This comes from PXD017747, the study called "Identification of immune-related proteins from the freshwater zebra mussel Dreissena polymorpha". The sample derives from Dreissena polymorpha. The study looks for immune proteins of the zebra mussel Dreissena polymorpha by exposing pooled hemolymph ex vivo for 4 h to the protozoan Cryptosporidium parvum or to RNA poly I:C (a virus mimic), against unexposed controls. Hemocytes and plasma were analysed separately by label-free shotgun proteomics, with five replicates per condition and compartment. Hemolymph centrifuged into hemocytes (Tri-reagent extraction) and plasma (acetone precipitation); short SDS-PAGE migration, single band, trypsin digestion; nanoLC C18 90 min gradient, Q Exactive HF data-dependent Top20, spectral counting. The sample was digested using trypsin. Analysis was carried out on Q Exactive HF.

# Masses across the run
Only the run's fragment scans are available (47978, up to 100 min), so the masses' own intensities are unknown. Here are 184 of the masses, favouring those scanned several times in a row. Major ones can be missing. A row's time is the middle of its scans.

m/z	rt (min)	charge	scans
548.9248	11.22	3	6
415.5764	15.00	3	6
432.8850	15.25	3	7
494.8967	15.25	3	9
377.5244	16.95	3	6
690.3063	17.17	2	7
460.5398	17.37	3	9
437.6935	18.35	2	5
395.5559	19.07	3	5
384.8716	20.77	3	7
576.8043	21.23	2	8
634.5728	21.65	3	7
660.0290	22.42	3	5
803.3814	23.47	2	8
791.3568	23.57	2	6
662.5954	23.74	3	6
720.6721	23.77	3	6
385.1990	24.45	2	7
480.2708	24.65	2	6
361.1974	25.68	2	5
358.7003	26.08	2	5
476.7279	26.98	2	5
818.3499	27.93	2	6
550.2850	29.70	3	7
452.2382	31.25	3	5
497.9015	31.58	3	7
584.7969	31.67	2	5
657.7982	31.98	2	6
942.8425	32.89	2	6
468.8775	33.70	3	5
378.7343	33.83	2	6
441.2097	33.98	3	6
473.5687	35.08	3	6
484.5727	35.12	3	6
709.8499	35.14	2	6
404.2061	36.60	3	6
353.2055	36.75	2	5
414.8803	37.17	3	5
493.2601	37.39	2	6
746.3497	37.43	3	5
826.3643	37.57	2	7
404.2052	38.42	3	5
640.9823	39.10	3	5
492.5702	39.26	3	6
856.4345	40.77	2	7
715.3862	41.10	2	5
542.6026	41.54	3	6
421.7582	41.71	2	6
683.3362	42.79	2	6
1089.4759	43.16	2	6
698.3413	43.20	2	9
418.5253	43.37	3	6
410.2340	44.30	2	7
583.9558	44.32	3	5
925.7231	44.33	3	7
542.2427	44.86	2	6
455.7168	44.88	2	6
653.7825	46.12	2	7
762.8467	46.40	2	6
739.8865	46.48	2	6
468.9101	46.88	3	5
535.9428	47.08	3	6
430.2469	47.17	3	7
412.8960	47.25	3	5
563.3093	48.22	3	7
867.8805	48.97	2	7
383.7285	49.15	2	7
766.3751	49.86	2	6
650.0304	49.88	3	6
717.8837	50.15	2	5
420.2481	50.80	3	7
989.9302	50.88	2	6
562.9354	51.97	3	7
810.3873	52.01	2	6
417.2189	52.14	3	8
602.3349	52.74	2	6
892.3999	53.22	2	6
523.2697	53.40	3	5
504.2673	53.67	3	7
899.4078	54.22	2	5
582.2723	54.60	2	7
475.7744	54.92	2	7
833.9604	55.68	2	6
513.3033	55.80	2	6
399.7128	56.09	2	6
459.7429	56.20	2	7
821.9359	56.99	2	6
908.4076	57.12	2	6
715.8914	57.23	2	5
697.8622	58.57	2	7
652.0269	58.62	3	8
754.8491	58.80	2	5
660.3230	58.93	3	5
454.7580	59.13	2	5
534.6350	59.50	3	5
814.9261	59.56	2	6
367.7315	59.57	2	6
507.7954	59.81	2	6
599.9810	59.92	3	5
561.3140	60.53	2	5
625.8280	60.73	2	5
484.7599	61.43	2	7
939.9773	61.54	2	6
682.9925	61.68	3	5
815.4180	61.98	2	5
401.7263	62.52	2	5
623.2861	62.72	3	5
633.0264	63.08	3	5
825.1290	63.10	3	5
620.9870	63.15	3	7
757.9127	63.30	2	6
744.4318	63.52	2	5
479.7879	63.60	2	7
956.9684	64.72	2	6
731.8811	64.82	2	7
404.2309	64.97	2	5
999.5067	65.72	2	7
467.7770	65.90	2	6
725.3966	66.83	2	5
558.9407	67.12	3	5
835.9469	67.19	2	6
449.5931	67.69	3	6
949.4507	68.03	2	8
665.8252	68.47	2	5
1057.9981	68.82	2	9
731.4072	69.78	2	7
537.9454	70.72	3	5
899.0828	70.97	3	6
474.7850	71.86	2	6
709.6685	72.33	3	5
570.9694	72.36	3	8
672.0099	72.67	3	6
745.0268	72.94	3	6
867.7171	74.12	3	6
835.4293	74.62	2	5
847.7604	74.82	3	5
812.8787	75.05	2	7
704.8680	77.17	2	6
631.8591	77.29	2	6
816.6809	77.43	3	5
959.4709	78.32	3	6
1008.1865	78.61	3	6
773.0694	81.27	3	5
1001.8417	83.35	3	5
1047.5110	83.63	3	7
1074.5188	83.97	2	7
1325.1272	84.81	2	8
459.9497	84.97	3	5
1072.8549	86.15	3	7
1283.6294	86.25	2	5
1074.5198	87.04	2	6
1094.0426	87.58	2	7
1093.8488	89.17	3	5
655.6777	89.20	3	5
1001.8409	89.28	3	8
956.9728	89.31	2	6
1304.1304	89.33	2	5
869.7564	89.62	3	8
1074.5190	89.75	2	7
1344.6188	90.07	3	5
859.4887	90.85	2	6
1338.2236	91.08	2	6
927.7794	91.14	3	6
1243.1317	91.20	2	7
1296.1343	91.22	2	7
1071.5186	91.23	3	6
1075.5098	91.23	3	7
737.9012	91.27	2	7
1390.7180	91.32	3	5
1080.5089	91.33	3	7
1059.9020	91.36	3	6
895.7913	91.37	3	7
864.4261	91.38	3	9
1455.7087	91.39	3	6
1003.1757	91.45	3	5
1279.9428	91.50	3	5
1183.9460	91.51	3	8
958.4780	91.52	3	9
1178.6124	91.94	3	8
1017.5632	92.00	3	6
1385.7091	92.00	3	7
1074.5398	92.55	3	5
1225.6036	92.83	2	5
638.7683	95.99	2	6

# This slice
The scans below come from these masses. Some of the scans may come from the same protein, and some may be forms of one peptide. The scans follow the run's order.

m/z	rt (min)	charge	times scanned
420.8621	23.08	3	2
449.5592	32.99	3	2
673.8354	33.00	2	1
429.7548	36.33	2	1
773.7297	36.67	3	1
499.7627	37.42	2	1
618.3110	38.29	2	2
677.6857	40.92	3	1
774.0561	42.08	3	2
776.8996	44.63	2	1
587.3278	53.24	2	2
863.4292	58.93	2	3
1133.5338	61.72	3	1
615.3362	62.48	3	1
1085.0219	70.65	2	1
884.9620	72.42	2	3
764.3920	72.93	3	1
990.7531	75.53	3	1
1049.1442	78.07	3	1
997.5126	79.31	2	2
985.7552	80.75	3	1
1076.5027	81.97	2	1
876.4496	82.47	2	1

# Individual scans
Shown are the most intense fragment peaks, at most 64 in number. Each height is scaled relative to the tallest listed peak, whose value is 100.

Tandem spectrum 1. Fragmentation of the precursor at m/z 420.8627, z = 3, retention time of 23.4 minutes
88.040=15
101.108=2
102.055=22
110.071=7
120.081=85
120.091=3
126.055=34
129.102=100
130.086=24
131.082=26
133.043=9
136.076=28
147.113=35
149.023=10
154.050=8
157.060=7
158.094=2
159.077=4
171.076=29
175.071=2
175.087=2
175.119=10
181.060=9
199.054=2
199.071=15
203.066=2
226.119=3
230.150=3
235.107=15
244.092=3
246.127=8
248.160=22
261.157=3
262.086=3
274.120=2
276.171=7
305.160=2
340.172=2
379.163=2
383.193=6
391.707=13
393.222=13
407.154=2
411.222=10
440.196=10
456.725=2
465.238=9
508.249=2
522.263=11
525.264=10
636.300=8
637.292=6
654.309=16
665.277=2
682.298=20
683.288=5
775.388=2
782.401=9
Annotated peaks: y1 at 147.113, y2 at 248.160, y3 at 411.222, y4 at 525.264, y5 at 654.309, y6 at 782.401, y6++ at 391.707, y7++ at 465.238, y1-H2O at 129.102, y1-NH3 at 130.086, y2-H2O at 230.150, y5-H2O at 636.300, y6-NH3++ at 383.193, y7-NH3++ at 456.725, b2-H2O at 199.071, a1 at 102.055, internal SD-CO at 175.071, internal SD at 203.066, internal EN at 244.092, internal FK at 276.171, internal NYT at 379.163, internal ENY at 407.154, imm(D) at 88.040, imm(K) at 101.108, imm(F) at 120.081, imm(Y) at 136.076
Candidates, best first:
1) ESDFKENYTK 0.99

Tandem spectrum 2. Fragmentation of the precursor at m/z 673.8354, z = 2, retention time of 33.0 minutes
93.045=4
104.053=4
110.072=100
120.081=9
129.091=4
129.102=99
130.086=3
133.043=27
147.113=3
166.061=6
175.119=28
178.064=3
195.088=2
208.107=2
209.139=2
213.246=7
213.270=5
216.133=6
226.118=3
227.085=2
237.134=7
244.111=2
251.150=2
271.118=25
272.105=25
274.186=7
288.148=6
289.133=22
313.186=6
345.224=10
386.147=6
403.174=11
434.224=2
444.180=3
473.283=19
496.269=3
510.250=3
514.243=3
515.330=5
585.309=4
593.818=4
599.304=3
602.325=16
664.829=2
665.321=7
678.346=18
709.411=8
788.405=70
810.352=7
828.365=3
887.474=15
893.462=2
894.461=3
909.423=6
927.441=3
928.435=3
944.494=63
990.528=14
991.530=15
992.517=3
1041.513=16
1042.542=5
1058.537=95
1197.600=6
Annotated peaks: y1 at 175.119, y2 at 274.186, y3 at 345.224, y4 at 473.283, y5 at 602.325, y6 at 788.405, y7 at 887.474, y8 at 944.494, y9 at 1058.537, y10++ at 593.818, b2 at 289.133, b3 at 403.174, y9-NH3 at 1041.513, b2-NH3 at 272.105, b3-NH3 at 386.147, a1 at 133.043, parent-H2O++ at 664.829, parent-NH3++ at 665.321
Candidates, best first:
1) C[Carbamidomethyl]KNGVWEQAVR 0.99
Probably co-isolated: MATHTQGTVVPSKPFSAEK, charge 3, m/z 672.68; its peaks: y1 at 147.113, y4 at 434.224, y6 at 678.346, b8 at 828.365, b9 at 927.441, y9 at 990.528

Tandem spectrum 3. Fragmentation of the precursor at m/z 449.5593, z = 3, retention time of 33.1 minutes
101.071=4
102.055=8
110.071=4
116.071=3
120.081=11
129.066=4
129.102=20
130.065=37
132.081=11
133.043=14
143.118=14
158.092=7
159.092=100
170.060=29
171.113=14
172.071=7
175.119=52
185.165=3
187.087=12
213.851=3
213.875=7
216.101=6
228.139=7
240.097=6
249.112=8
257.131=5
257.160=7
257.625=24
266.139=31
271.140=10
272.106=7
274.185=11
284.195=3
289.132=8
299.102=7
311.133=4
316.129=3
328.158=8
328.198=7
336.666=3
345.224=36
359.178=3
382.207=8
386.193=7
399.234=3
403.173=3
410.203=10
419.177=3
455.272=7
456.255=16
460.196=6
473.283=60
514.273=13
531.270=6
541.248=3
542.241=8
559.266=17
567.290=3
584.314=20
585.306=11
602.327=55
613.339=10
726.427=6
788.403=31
Same neutral mass as scan 2, at another charge and at about the same time. Recurring here: that scan's b2, b3, y1, y2, y3, y4, y5 and y6.
Annotated peaks: y1 at 175.119, y2 at 274.185, y3 at 345.224, y4 at 473.283, y5 at 602.327, y6 at 788.403, b2 at 289.132, b3 at 403.173, b4 at 460.196, b5 at 559.266, y1-NH3 at 158.092, y2-NH3 at 257.160, y3-NH3 at 328.198, y4-H2O at 455.272, y4-NH3 at 456.255, y5-H2O at 584.314, y6-NH3++ at 386.193, b2-NH3 at 272.106, b5-NH3 at 542.241, a1 at 133.043, a5 at 531.270, internal AV-CO at 143.118, internal AV at 171.113, internal NG at 172.071, internal NGV at 271.140, internal WE at 316.129, internal KNGV at 399.234, imm(Q) at 101.071, imm(E) at 102.055, imm(W) at 159.092
Candidates, best first:
1) C[Carbamidomethyl]KNGVWEQAVR 0.98

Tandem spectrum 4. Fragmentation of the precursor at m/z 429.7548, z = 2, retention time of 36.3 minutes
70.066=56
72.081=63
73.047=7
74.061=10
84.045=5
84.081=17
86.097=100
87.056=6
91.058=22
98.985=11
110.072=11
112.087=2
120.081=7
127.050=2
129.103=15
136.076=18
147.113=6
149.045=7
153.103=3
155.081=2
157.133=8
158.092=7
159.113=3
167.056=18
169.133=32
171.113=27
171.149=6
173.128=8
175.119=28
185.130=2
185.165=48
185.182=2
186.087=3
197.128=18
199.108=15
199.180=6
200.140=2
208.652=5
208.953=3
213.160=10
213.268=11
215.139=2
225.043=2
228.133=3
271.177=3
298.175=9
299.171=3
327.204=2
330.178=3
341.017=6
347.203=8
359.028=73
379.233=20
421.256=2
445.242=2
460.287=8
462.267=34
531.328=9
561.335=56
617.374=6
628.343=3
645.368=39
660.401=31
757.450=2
Annotated peaks: y1 at 175.119, y4 at 462.267, y5 at 561.335, y6 at 660.401, y7 at 757.450, y7++ at 379.233, b2 at 199.108, b3 at 298.175, y1-NH3 at 158.092, y2-NH3 at 271.177, y4-NH3 at 445.242, a1 at 74.061, a2 at 171.113, internal PV-CO at 169.133, internal PV at 197.128, imm(P) at 70.066, imm(V) at 72.081, imm(L/I) at 86.097, imm(R-NH3) at 112.087
Candidates, best first:
1) TPVVSSLR 0.95

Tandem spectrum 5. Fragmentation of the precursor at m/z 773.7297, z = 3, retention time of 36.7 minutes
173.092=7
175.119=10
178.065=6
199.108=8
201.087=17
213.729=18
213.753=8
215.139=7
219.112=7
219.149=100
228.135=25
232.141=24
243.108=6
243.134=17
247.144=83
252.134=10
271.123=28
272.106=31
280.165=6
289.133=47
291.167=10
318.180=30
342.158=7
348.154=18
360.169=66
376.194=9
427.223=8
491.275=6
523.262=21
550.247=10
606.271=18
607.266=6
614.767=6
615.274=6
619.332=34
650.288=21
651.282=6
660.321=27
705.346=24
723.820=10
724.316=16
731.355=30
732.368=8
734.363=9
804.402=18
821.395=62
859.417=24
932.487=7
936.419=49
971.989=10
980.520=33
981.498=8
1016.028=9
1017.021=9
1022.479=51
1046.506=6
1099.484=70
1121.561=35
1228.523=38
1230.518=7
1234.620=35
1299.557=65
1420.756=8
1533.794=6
Annotated peaks: y1 at 175.119, y3 at 376.194, y4 at 523.262, y5 at 660.321, y6 at 731.355, y7 at 859.417, y8 at 1022.479, y9 at 1121.561, y10 at 1234.620, y13 at 1533.794, y18++ at 1016.028, b2 at 289.133, b3 at 360.169, y17-NH3++ at 971.989, b2-H2O at 271.123, b2-NH3 at 272.106, b3-H2O at 342.158
Candidates, best first:
1) C[Carbamidomethyl]KAPTVENGKLVYQAHFNSR 0.99
Probably co-isolated: VFAEYDSDQMKGR, charge 2, m/z 773.35; its peaks: y2 at 232.141, b2 at 247.144, b3 at 318.180, y4 at 491.275, y5 at 619.332, y6 at 734.363, y7 at 821.395, y8 at 936.419, y9 at 1099.484, y10 at 1228.523, y11 at 1299.557

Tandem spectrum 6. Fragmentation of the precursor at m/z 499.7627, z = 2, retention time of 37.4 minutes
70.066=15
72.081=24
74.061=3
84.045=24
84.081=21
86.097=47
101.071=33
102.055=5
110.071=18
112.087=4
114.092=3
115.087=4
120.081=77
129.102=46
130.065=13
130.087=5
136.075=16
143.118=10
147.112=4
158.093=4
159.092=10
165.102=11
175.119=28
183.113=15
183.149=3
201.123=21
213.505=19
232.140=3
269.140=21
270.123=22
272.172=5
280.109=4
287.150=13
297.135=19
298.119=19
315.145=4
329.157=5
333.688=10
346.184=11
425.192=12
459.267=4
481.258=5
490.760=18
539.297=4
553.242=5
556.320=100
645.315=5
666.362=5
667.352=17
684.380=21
Annotated peaks: y1 at 175.119, y2 at 232.140, y3 at 346.184, y4 at 459.267, y5 at 556.320, y6 at 684.380, b2 at 315.145, y1-NH3 at 158.093, y3-NH3 at 329.157, y5-NH3 at 539.297, y6-NH3 at 667.352, b2-H2O at 297.135, b2-NH3 at 298.119, b3-H2O at 425.192, a1 at 101.071, a2 at 287.150, parent-H2O++ at 490.760, imm(P) at 70.066, imm(Q-NH3) at 84.045, imm(L/I) at 86.097, imm(R-NH3) at 112.087, imm(W) at 159.092
Candidates, best first:
1) QWQPINGR 0.99

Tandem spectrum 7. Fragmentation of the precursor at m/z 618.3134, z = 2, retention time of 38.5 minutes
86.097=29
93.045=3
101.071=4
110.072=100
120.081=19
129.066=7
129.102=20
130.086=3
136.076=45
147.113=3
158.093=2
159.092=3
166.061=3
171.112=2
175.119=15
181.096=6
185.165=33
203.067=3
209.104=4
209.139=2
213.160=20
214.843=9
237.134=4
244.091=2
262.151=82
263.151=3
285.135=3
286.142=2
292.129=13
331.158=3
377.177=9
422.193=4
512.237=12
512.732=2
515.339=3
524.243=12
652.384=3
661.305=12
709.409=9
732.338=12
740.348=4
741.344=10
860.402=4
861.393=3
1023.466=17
Annotated peaks: y1 at 175.119, y2 at 262.151, y3 at 377.177, y4 at 524.243, y5 at 661.305, y5++ at 331.158, y6 at 732.338, y7 at 860.402, y8 at 1023.466, y8++ at 512.237, b2 at 213.160, y1-NH3 at 158.093, y7-NH3++ at 422.193, a2 at 185.165, internal N[Deamidated]S at 203.067, internal AH at 209.104, internal HF at 285.135, internal YQ at 292.129, imm(L/I) at 86.097, imm(Q) at 101.071, imm(H) at 110.072, imm(F) at 120.081, imm(Y) at 136.076
Candidates, best first:
1) LVYQAHFN[Deamidated]SR 0.99

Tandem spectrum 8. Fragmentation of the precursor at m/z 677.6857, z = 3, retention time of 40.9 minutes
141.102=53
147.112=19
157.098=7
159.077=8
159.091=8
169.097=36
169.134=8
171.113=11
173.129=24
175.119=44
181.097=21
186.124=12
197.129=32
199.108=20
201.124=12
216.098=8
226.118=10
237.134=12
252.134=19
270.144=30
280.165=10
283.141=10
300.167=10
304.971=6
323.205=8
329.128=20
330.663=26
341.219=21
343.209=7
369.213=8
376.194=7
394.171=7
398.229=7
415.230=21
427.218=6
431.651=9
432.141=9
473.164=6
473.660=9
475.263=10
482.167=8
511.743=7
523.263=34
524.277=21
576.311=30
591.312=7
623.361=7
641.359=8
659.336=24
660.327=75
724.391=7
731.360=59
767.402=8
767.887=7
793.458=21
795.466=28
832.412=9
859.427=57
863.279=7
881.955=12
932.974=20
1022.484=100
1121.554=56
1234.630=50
Relative to scan 5, the neutral mass is about 288.13 Da lighter. The peaks in common include scan 5's y3, y4, y5, y6, y7, y8, y9 and y10.
Annotated peaks: y1 at 175.119, y3 at 376.194, y4 at 523.263, y5 at 660.327, y5++ at 330.663, y6 at 731.360, y7 at 859.427, y8 at 1022.484, y8++ at 511.743, y9 at 1121.554, y10 at 1234.630, y13++ at 767.402, b2 at 169.097, b3 at 270.144, b4 at 369.213, b3-H2O at 252.134, a2 at 141.102, a4 at 341.219, internal PT-CO at 171.113, internal TV-CO at 173.129, internal PT-H2O at 181.097, internal GK at 186.124, internal PT at 199.108, internal TV at 201.124, internal NGK at 300.167, internal PTVE at 427.218
Candidates, best first:
1) APTVENGKLVYQAHFNSR 0.99

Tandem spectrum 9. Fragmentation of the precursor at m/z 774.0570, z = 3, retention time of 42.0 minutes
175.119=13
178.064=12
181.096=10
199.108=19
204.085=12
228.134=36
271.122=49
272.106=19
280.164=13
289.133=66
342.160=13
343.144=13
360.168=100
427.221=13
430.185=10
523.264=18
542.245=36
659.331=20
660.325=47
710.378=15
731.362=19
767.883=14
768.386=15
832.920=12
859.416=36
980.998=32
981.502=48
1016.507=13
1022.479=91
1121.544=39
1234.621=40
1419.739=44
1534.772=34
Relative to scan 5, the neutral mass is about 0.98 Da heavier. Shared peaks include scan 5's y1, y4, y5, y6, y7, y8, y9 and y10. Shifted by that mass, divided by the ion's charge: that scan's y13 to 1534.772, y18++ to 1016.507.
Annotated peaks: y1 at 175.119, y4 at 523.264, y5 at 660.325, y6 at 731.362, y7 at 859.416, y8 at 1022.479, y9 at 1121.544, y10 at 1234.621, y12 at 1419.739, y12++ at 710.378, y13 at 1534.772, y13++ at 767.883, y17++ at 980.998, y18++ at 1016.507, b2 at 289.133, b3 at 360.168, b2-H2O at 271.122, b2-NH3 at 272.106, b3-H2O at 342.160, b3-NH3 at 343.144, parent-NH3+++ at 768.386, internal PT-H2O at 181.096, internal PT at 199.108, internal PTVE at 427.221, internal PTVEN[Deamidated] at 542.245, y17++ iso1 at 981.502
Candidates, best first:
1) C[Carbamidomethyl]KAPTVEN[Deamidated]GKLVYQAHFNSR 0.99

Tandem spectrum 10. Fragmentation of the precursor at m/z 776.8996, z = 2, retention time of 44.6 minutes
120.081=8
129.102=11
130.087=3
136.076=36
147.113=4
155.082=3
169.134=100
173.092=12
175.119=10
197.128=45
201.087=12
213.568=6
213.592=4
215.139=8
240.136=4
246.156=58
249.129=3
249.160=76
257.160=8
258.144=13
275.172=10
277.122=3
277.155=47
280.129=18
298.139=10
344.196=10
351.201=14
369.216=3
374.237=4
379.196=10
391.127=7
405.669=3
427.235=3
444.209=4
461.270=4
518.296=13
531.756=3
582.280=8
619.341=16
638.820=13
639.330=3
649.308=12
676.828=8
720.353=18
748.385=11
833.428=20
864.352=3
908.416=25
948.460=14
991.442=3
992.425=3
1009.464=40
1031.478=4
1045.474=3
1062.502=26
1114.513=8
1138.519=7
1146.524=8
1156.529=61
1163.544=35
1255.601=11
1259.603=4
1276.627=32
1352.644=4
Annotated peaks: y1 at 175.119, y2 at 246.156, y5 at 649.308, y8 at 948.460, y9 at 1062.502, y9++ at 531.756, y10 at 1163.544, y10++ at 582.280, y11 at 1276.627, y11++ at 638.820, b2 at 277.155, b6 at 720.353, b7 at 833.428, y9-NH3 at 1045.474, y10-NH3 at 1146.524, y11-NH3 at 1259.603, a2 at 249.160, internal LT-H2O at 197.128, internal LT at 215.139, internal LTND at 444.209, imm(Y) at 136.076
Candidates, best first:
1) YILTNDLAC[Carbamidomethyl]KDAR 0.90

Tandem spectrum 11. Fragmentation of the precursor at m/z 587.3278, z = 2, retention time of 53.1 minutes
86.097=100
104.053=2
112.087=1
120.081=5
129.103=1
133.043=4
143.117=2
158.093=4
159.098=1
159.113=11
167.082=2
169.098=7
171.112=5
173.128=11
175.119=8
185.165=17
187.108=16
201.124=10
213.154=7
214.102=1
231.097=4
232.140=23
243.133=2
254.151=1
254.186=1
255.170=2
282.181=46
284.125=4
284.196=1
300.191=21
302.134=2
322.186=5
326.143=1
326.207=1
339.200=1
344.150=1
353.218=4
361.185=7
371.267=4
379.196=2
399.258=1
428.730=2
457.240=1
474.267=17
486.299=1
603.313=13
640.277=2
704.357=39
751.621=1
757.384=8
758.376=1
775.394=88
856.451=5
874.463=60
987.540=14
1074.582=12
Annotated peaks: y1 at 175.119, y2 at 232.140, y3 at 361.185, y4 at 474.267, y5 at 603.313, y6 at 704.357, y7 at 775.394, y8 at 874.463, y9 at 987.540, y10 at 1074.582, b2 at 187.108, b3 at 300.191, b4 at 399.258, y1-NH3 at 158.093, y4-NH3 at 457.240, y7-H2O at 757.384, y7-H2O++ at 379.196, y8-H2O at 856.451, y8-H2O++ at 428.730, b2-H2O at 169.098, b3-H2O at 282.181, a2 at 159.113, a4 at 371.267, internal VA-CO at 143.117, internal VA at 171.112, internal SI-CO at 173.128, internal SI at 201.124, internal TE at 231.097, internal EI at 243.133, internal ATE-H2O at 284.125, internal IVA at 284.196, internal ATE at 302.134, imm(L/I) at 86.097, imm(R-NH3) at 112.087, y1-NH3 iso1 at 159.098
Candidates, best first:
1) VSIVATEIEGR 0.99

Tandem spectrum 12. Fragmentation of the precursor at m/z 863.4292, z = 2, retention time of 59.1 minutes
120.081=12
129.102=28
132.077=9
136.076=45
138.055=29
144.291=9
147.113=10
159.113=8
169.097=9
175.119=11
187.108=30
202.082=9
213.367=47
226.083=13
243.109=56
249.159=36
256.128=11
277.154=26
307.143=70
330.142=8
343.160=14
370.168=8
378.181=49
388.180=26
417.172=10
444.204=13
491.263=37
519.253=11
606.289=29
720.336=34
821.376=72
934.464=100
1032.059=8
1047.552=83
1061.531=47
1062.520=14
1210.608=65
Annotated peaks: y1 at 147.113, y2 at 307.143, y3 at 378.181, y4 at 491.263, y5 at 606.289, y6 at 720.336, y7 at 821.376, y8 at 934.464, y9 at 1047.552, y10 at 1210.608, b2 at 187.108, b4 at 388.180, y1-H2O at 129.102, b2-H2O at 169.097, b3-H2O at 256.128, b4-H2O at 370.168, a2 at 159.113, internal SN at 202.082, internal NQ at 243.109, internal YI-CO at 249.159, internal YI at 277.154, internal SNQ at 330.142, internal NDL at 343.160, internal SSNQ at 417.172, internal NQYI at 519.253, imm(Y) at 136.076
Candidates, best first:
1) VSSNQYILTNDLAC[Carbamidomethyl]K 0.99

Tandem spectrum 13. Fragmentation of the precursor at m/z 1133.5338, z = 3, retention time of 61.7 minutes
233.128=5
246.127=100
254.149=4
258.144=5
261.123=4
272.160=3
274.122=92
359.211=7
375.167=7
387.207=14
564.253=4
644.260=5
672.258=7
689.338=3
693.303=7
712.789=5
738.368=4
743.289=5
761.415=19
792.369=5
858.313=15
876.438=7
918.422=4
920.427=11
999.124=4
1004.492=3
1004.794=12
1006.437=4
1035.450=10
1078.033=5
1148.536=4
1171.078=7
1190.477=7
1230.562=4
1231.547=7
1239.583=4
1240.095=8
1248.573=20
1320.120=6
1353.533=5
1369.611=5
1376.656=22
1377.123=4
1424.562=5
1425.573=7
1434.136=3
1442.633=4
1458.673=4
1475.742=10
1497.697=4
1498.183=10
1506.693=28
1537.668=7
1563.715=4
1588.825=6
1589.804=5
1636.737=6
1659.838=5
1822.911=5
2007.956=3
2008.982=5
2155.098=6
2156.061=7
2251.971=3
Annotated peaks: y6 at 761.415, y7 at 876.438, y10 at 1248.573, y11 at 1376.656, y12 at 1475.742, y12++ at 738.368, y13 at 1588.825, y14 at 1659.838, y15 at 1822.911, y17++ at 1004.492, y18 at 2155.098, y18++ at 1078.033, y20++ at 1171.078, y21++ at 1239.583, y25++ at 1506.693, y25+++ at 1004.794, b2 at 274.122, b3 at 387.207, b25++ at 1497.697, y2-H2O at 258.144, y10-H2O at 1230.562, y10-NH3 at 1231.547, y25-NH3++ at 1498.183, a2 at 246.127, a3 at 359.211, internal PY-CO at 233.128, internal PY at 261.123, internal PYN at 375.167, internal PYNC[Carbamidomethyl]H at 672.258, internal PYNC[Carbamidomethyl]HA at 743.289, y21++ iso1 at 1240.095
Candidates, best first:
1) C[Carbamidomethyl]IIPYNC[Carbamidomethyl]HADFGQYALVKNEEDRTVEEK 0.99

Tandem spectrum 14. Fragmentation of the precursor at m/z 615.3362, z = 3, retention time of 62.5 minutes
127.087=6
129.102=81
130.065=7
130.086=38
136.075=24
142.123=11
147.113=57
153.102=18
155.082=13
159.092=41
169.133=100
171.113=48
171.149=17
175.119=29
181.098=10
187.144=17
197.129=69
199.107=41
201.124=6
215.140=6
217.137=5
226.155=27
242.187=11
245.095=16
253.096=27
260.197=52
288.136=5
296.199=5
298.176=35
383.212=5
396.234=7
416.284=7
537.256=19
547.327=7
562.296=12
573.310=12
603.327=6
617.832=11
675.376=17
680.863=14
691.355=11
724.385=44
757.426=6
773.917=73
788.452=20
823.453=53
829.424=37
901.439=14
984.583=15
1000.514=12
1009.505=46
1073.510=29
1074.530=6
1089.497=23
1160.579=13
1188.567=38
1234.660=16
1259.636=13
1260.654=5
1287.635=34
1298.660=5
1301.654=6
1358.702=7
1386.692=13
Annotated peaks: y1 at 147.113, y2 at 260.197, y4 at 416.284, y5 at 547.327, y12++ at 680.863, y13++ at 724.385, y14++ at 773.917, y15++ at 823.453, b2 at 199.107, b3 at 298.176, y1-H2O at 129.102, y1-NH3 at 130.086, y2-H2O at 242.187, b2-H2O at 181.098, a2 at 171.113, internal MGV at 288.136, internal PVV at 296.199
Candidates, best first:
1) TPVVSSLRVDNEMGVLK 0.99
Probably co-isolated: LTWM[Oxidation]PKPM[Oxidation]PELWER, charge 3, m/z 615.97; its peaks: y1 at 175.119, b2 at 215.140, y4 at 603.327, y6 at 829.424, y8 at 1073.510, y10 at 1298.660

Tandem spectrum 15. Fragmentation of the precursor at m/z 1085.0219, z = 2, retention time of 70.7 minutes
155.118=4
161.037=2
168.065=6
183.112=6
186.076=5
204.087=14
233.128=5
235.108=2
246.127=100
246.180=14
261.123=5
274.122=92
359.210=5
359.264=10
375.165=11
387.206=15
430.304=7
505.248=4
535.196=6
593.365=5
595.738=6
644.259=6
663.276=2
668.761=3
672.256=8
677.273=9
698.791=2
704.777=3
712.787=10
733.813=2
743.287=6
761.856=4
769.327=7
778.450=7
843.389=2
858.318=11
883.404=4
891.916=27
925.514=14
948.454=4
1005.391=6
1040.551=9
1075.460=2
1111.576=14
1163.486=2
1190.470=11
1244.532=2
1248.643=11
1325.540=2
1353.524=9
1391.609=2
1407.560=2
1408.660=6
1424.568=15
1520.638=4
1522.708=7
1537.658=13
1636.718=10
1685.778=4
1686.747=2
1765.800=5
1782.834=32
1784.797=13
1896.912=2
Against scan 13, the neutral mass is about 1229.55 Da lighter. Recurring here: that scan's b2 and b3. Moved by the same mass, divided by the ion's charge: scan 13's y15 to 593.365 (y5 here), y25++ to 891.916 (y15++ here).
Annotated peaks: y2 at 246.180, y3 at 359.264, y4 at 430.304, y5 at 593.365, y7 at 778.450, y8 at 925.514, y9 at 1040.551, y10 at 1111.576, y11 at 1248.643, y12 at 1408.660, y13 at 1522.708, y13++ at 761.856, y14 at 1685.778, y14++ at 843.389, y15 at 1782.834, y15++ at 891.916, y16++ at 948.454, b2 at 274.122, b3 at 387.206, b10 at 1244.532, b11 at 1391.609, y15-NH3 at 1765.800, y15-NH3++ at 883.404, a2 at 246.127, a3 at 359.210, internal PY-CO at 233.128, internal YA at 235.108, internal PY at 261.123, internal PYN at 375.165, internal PYNC[Carbamidomethyl] at 535.196, internal PYNC[Carbamidomethyl]H at 672.256, internal PYNC[Carbamidomethyl]HA at 743.287
Candidates, best first:
1) C[Carbamidomethyl]IIPYNC[Carbamidomethyl]HADFGQYALVK 0.99

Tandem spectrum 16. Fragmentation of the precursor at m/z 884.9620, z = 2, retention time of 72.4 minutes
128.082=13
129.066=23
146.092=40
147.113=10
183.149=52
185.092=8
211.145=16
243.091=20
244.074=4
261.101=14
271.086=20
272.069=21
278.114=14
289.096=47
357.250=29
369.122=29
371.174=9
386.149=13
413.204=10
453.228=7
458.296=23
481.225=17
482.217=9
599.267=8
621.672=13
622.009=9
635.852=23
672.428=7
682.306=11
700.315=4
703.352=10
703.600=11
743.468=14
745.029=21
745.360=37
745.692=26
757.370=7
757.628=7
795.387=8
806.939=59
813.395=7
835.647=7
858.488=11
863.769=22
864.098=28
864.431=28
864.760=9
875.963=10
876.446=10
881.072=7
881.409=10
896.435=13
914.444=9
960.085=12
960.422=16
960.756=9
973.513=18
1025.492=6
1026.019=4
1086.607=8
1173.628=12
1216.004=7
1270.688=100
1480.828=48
Annotated peaks: y1 at 147.113, y3 at 357.250, y4 at 458.296, y6 at 672.428, y7 at 743.468, y8 at 858.488, y9 at 973.513, y10 at 1086.607, y11 at 1173.628, y12 at 1270.688, y12++ at 635.852, y14 at 1480.828, b2 at 289.096, b3 at 386.149, b2-H2O at 271.086, b2-NH3 at 272.069, b3-NH3 at 369.122, b4-H2O at 481.225, a2 at 261.101, parent-H2O++ at 875.963, parent-NH3++ at 876.446, internal PL-CO at 183.149, internal PS at 185.092, internal PL at 211.145, internal C[Carbamidomethyl]PL at 371.174, internal PSID at 413.204, internal PSIDDA at 599.267
Candidates, best first:
1) QC[Carbamidomethyl]PLPSIDDATITPIK 0.99

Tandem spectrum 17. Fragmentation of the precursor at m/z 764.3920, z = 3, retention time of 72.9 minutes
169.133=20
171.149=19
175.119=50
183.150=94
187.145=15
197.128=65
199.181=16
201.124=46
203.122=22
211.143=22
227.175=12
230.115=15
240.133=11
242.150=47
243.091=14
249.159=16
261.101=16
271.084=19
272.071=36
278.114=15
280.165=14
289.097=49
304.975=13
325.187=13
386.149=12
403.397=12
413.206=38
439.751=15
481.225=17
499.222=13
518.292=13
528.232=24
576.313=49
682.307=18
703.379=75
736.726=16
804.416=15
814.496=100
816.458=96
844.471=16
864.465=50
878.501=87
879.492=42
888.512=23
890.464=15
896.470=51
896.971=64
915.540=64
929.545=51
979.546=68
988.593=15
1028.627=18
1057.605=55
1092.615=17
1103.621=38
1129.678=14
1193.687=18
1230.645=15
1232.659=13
Annotated peaks: y1 at 175.119, y7 at 878.501, y7++ at 439.751, y8 at 979.546, y9 at 1092.615, y10 at 1193.687, y14++ at 804.416, y16++ at 896.470, b2 at 289.097, b3 at 386.149, y7-CH4SO at 814.496, y8-CH4SO at 915.540, y9-CH4SO at 1028.627, y10-CH4SO at 1129.678, b2-H2O at 271.084, b2-NH3 at 272.071, b4-H2O at 481.225, a2 at 261.101, internal PSID at 413.206, internal PSIDD at 528.232, y16++ iso1 at 896.971
Candidates, best first:
1) QC[Carbamidomethyl]PLPSIDDATITPIKAM[Oxidation]FR with an M+1 precursor 0.90

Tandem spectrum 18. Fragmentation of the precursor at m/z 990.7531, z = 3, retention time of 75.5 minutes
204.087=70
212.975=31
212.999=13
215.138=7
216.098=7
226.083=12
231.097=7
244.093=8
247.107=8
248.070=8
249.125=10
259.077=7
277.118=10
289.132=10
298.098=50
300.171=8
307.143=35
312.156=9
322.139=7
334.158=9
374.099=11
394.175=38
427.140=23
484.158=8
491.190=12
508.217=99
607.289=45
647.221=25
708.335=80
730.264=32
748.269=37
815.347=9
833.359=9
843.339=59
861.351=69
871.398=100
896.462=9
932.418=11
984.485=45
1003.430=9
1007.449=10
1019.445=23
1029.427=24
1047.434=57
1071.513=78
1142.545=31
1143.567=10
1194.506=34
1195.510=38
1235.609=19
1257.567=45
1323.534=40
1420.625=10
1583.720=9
Annotated peaks: y2 at 307.143, y3 at 394.175, y4 at 508.217, y5 at 607.289, y6 at 708.335, y7 at 871.398, y8 at 984.485, y9 at 1071.513, y10 at 1142.545, y11 at 1257.567, b2 at 298.098, b3 at 427.140, b4 at 484.158, b5 at 647.221, b6 at 748.269, b7 at 861.351, b8 at 1047.434, b9 at 1194.506, b10 at 1323.534, y2-H2O at 289.132, y4-NH3 at 491.190, y14-H2O++ at 815.347, b6-H2O at 730.264, b7-H2O at 843.339, b8-H2O at 1029.427, a7 at 833.359, a8 at 1019.445, internal TL at 215.138, internal EN-CO at 216.098, internal EN-H2O at 226.083, internal EN at 244.093, internal SC[Carbamidomethyl] at 248.070, internal FE-CO at 249.125, internal FE at 277.118, internal LW at 300.171, internal GYT at 322.139, b9 iso1 at 1195.510
Candidates, best first:
1) C[Carbamidomethyl]HEGYTLWFENEM[Oxidation]DASLYTVNSC[Carbamidomethyl]K 0.99

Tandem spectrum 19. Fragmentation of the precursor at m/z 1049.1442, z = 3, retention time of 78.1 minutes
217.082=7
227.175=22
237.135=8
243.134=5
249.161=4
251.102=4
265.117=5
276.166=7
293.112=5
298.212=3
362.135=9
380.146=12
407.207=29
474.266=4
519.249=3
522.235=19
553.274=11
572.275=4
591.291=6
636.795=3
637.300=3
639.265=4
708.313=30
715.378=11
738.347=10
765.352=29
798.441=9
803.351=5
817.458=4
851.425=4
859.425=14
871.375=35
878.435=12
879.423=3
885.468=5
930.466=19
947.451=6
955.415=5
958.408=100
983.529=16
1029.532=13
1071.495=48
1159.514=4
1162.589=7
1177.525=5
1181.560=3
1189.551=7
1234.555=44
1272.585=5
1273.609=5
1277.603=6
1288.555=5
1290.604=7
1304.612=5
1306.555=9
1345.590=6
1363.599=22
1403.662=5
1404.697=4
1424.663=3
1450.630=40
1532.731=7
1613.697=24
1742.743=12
Annotated peaks: y2 at 276.166, y3 at 407.207, y4 at 522.235, y5 at 708.313, y6 at 871.375, y7 at 958.408, y8 at 1071.495, y9 at 1234.555, y10 at 1363.599, y11 at 1450.630, y12 at 1613.697, y13 at 1742.743, b2 at 227.175, b3 at 298.212, b7 at 798.441, b8 at 885.468, b11 at 1189.551, b12 at 1290.604, b14 at 1532.731, y10-H2O at 1345.590, b12-H2O at 1272.585, b12-H2O++ at 636.795, internal ES at 217.082, internal LE at 243.134, internal YS at 251.102, internal EY-CO at 265.117, internal EY at 293.112, internal EYS-H2O at 362.135, internal EYS at 380.146, b12-H2O++ iso1 at 637.300
Candidates, best first:
1) IIADKQESGSC[Carbamidomethyl]TLEYSEYISYWDMTR 0.99

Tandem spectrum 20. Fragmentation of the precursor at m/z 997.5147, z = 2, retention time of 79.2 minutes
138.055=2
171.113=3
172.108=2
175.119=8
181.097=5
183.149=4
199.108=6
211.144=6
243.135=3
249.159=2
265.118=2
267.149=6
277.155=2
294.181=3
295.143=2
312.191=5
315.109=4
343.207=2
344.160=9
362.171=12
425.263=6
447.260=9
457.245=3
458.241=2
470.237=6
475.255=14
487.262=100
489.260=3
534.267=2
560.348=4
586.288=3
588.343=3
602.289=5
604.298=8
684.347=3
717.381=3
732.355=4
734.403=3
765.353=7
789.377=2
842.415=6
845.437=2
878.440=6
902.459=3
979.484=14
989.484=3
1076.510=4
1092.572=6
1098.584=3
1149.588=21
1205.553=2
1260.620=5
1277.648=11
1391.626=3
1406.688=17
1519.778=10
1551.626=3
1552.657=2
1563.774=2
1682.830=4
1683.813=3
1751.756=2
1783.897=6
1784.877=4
Annotated peaks: y1 at 175.119, y4 at 487.262, y5 at 602.289, y6 at 765.353, y7 at 878.440, y8 at 979.484, y9 at 1092.572, y10 at 1149.588, y11 at 1277.648, y12 at 1406.688, y13 at 1519.778, y14 at 1682.830, y15 at 1783.897, b2 at 211.144, b3 at 312.191, b4 at 475.255, b5 at 588.343, b6 at 717.381, b7 at 845.437, b8 at 902.459, y4-NH3 at 470.237, y11-NH3 at 1260.620, b3-H2O at 294.181, b4-H2O at 457.245, b10-H2O at 1098.584, a2 at 183.149, a4 at 447.260, a5 at 560.348, internal GL at 171.113, internal PT-H2O at 181.097, internal PT at 199.108, internal LE at 243.135, internal YL-CO at 249.159, internal TY at 265.118, internal YL at 277.155, internal PTY-H2O at 344.160, internal PTY at 362.171, internal PTYLE at 604.298, internal PTYLEQ at 732.355
Candidates, best first:
1) IPTYLEQGLTLYDPSQR 0.99

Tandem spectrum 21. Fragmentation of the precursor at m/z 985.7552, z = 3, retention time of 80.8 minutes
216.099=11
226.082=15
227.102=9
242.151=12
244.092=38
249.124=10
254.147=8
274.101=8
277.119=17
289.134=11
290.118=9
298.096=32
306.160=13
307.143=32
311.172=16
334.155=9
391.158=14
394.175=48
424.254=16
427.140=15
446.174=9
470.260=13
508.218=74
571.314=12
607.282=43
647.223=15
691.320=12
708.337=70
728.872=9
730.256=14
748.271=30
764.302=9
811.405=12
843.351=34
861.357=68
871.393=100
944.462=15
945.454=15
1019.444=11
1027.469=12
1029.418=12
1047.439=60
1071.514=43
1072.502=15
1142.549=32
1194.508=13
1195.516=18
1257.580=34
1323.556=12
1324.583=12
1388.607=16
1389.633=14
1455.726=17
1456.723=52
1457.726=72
Annotated peaks: y2 at 307.143, y3 at 394.175, y4 at 508.218, y5 at 607.282, y6 at 708.337, y7 at 871.393, y9 at 1071.514, y10 at 1142.549, y11 at 1257.580, y12 at 1388.607, b2 at 298.096, b3 at 427.140, b5 at 647.223, b6 at 748.271, b7 at 861.357, b8 at 1047.439, b9 at 1194.508, b10 at 1323.556, y2-H2O at 289.134, y2-NH3 at 290.118, b6-H2O at 730.256, b7-H2O at 843.351, b8-H2O at 1029.418, a8 at 1019.444, internal EN-CO at 216.099, internal EN-H2O at 226.082, internal EN at 244.092, internal FE-CO at 249.124, internal DAS at 274.101, internal FE at 277.119, internal WF-CO at 306.160, internal WF at 334.155, internal FEN at 391.158, b9 iso1 at 1195.516
Candidates, best first:
1) C[Carbamidomethyl]HEGYTLWFENEMDASLYTVNSC[Carbamidomethyl]K with an M+1 precursor 0.98

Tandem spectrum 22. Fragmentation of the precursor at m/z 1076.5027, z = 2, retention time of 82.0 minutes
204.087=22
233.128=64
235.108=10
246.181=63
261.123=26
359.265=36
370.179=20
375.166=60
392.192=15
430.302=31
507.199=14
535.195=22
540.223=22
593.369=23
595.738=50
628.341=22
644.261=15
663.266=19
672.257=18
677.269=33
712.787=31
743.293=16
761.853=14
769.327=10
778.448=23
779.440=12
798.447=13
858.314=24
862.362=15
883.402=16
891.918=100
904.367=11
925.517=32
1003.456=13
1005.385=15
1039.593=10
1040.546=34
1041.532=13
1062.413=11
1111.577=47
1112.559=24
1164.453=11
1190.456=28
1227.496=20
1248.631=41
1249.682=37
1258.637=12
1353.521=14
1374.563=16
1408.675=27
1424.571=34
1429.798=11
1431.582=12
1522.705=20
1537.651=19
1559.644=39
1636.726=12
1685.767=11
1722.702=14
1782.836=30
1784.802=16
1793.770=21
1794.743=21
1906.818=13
Against scan 15, this peptide measures about 17.04 Da lighter. Shared peaks include scan 15's y10, y11, y12, y13, y13++, y14, y15 and y15++. Shifted by that mass: that scan's b10 to 1227.496, b11 to 1374.563.
Annotated peaks: y2 at 246.181, y3 at 359.265, y4 at 430.302, y5 at 593.369, y7 at 778.448, y8 at 925.517, y9 at 1040.546, y10 at 1111.577, y11 at 1248.631, y12 at 1408.675, y13 at 1522.705, y13++ at 761.853, y14 at 1685.767, y15 at 1782.836, y15++ at 891.918, b3 at 370.179, b7 at 904.367, b10 at 1227.496, b11 at 1374.563, b12 at 1431.582, b13 at 1559.644, b14 at 1722.702, b15 at 1793.770, b16 at 1906.818, b17++ at 1003.456, y15-NH3++ at 883.402, internal PY-CO at 233.128, internal YA at 235.108, internal PY at 261.123, internal PYN at 375.166, internal PYNC[Carbamidomethyl] at 535.195, internal PYNC[Carbamidomethyl]H at 672.257, internal PYNC[Carbamidomethyl]HA at 743.293
Candidates, best first:
1) C[Pyro-carbamidomethyl]IIPYNC[Carbamidomethyl]HADFGQYALVK 0.70
2) another sequence or form 0.30

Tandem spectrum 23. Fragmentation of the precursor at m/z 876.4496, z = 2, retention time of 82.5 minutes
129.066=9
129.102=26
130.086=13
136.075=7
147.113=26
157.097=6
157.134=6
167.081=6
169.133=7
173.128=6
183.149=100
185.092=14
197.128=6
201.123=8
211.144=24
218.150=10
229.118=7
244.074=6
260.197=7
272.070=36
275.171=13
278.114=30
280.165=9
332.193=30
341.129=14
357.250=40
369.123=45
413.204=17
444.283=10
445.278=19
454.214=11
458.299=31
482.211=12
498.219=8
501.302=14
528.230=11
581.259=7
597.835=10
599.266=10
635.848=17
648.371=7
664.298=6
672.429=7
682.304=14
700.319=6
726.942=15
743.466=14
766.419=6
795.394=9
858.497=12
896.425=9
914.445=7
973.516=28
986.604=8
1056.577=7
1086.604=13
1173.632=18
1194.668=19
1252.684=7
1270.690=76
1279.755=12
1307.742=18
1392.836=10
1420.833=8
Compared with scan 16, the neutral mass is about 17.02 Da lighter. The peaks in common include scan 16's y6, y7, y8, y9, y10, y11, y12 and y12++. Moved by the same mass: scan 16's b2 to 272.070, b3 to 369.123.
Annotated peaks: y1 at 147.113, y2 at 260.197, y3 at 357.250, y4 at 458.299, y6 at 672.429, y7 at 743.466, y8 at 858.497, y9 at 973.516, y10 at 1086.604, y11 at 1173.632, y12 at 1270.690, y12++ at 635.848, b2 at 272.070, b3 at 369.123, b4 at 482.211, y1-H2O at 129.102, y1-NH3 at 130.086, y12-H2O at 1252.684, a2 at 244.074, a3 at 341.129, a4 at 454.214, internal PS-CO at 157.097, internal PS-H2O at 167.081, internal SI-CO at 173.128, internal PL-CO at 183.149, internal PS at 185.092, internal SI at 201.123, internal PL at 211.144, internal ID at 229.118, internal PSID at 413.204, internal PSIDD at 528.230, internal PSIDDA at 599.266
Candidates, best first:
1) [Gln->pyro-Glu]-QC[Carbamidomethyl]PLPSIDDATITPIK 0.99
Probably co-isolated: ALDNPVRPFLAILGGAK, charge 2, m/z 876.51; its peaks: y2 at 218.150, y3 at 275.171, y4 at 332.193, y5 at 445.278, b7 at 766.419, y10 at 986.604, b11 at 1194.668, b12 at 1307.742, b13 at 1420.833

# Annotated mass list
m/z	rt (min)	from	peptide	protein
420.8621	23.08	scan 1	ESDFKENYTK	Sushi, von Willebrand factor type A, EGF and pentraxin domain-containing protein 1 (A0A9D4J685)
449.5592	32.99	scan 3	C[Carbamidomethyl]KNGVWEQAVR	Sushi, von Willebrand factor type A, EGF and pentraxin domain-containing protein 1 (A0A9D4J685)
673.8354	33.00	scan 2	C[Carbamidomethyl]KNGVWEQAVR	Sushi, von Willebrand factor type A, EGF and pentraxin domain-containing protein 1 (A0A9D4J685)
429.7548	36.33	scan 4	TPVVSSLR	Sushi, von Willebrand factor type A, EGF and pentraxin domain-containing protein 1 (A0A9D4J685)
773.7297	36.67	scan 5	C[Carbamidomethyl]KAPTVENGKLVYQAHFNSR	Sushi, von Willebrand factor type A, EGF and pentraxin domain-containing protein 1 (A0A9D4J685)
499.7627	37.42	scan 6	QWQPINGR	Sushi, von Willebrand factor type A, EGF and pentraxin domain-containing protein 1 (A0A9D4J685)
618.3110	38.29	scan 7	LVYQAHFN[Deamidated]SR	Sushi, von Willebrand factor type A, EGF and pentraxin domain-containing protein 1 (A0A9D4J685)
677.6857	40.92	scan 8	APTVENGKLVYQAHFNSR	Sushi, von Willebrand factor type A, EGF and pentraxin domain-containing protein 1 (A0A9D4J685)
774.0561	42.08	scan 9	C[Carbamidomethyl]KAPTVEN[Deamidated]GKLVYQAHFNSR	Sushi, von Willebrand factor type A, EGF and pentraxin domain-containing protein 1 (A0A9D4J685)
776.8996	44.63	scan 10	YILTNDLAC[Carbamidomethyl]KDAR	Sushi, von Willebrand factor type A, EGF and pentraxin domain-containing protein 1 (A0A9D4J685)
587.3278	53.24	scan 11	VSIVATEIEGR	Sushi, von Willebrand factor type A, EGF and pentraxin domain-containing protein 1 (A0A9D4J685)
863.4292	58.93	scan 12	VSSNQYILTNDLAC[Carbamidomethyl]K	Sushi, von Willebrand factor type A, EGF and pentraxin domain-containing protein 1 (A0A9D4J685)
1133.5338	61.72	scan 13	C[Carbamidomethyl]IIPYNC[Carbamidomethyl]HADFGQYALVKNEEDRTVEEK	Sushi, von Willebrand factor type A, EGF and pentraxin domain-containing protein 1 (A0A9D4J685)
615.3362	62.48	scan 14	TPVVSSLRVDNEMGVLK	Sushi, von Willebrand factor type A, EGF and pentraxin domain-containing protein 1 (A0A9D4J685)
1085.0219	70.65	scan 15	C[Carbamidomethyl]IIPYNC[Carbamidomethyl]HADFGQYALVK	Sushi, von Willebrand factor type A, EGF and pentraxin domain-containing protein 1 (A0A9D4J685)
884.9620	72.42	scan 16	QC[Carbamidomethyl]PLPSIDDATITPIK	Sushi, von Willebrand factor type A, EGF and pentraxin domain-containing protein 1 (A0A9D4J685)
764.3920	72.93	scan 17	QC[Carbamidomethyl]PLPSIDDATITPIKAM[Oxidation]FR with an M+1 precursor	Sushi, von Willebrand factor type A, EGF and pentraxin domain-containing protein 1 (A0A9D4J685)
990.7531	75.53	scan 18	C[Carbamidomethyl]HEGYTLWFENEM[Oxidation]DASLYTVNSC[Carbamidomethyl]K	Sushi, von Willebrand factor type A, EGF and pentraxin domain-containing protein 1 (A0A9D4J685)
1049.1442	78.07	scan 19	IIADKQESGSC[Carbamidomethyl]TLEYSEYISYWDMTR	Sushi, von Willebrand factor type A, EGF and pentraxin domain-containing protein 1 (A0A9D4J685)
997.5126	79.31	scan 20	IPTYLEQGLTLYDPSQR	Sushi, von Willebrand factor type A, EGF and pentraxin domain-containing protein 1 (A0A9D4J685)
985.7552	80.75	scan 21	C[Carbamidomethyl]HEGYTLWFENEMDASLYTVNSC[Carbamidomethyl]K with an M+1 precursor	Sushi, von Willebrand factor type A, EGF and pentraxin domain-containing protein 1 (A0A9D4J685)
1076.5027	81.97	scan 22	C[Pyro-carbamidomethyl]IIPYNC[Carbamidomethyl]HADFGQYALVK (uncertain)	Sushi, von Willebrand factor type A, EGF and pentraxin domain-containing protein 1 (A0A9D4J685), if the peptide is right
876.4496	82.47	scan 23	[Gln->pyro-Glu]-QC[Carbamidomethyl]PLPSIDDATITPIK	Sushi, von Willebrand factor type A, EGF and pentraxin domain-containing protein 1 (A0A9D4J685)

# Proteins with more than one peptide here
- Scans 1, 2, 3, 4, 5, 6, 7, 8, 9, 10, 11, 12, 13, 14, 15, 16, 17, 18, 19, 20, 21 and 23: 18 peptides of Sushi, von Willebrand factor type A, EGF and pentraxin domain-containing protein 1 (DPMN_153624, A0A9D4J685). These scans cover residues 342-349, 464-480, 483-530, 576-603, 701-711, 715-734, 818-854, 944-967 and 991-1007 of its 1313 residues. Scan 22 may belong here too.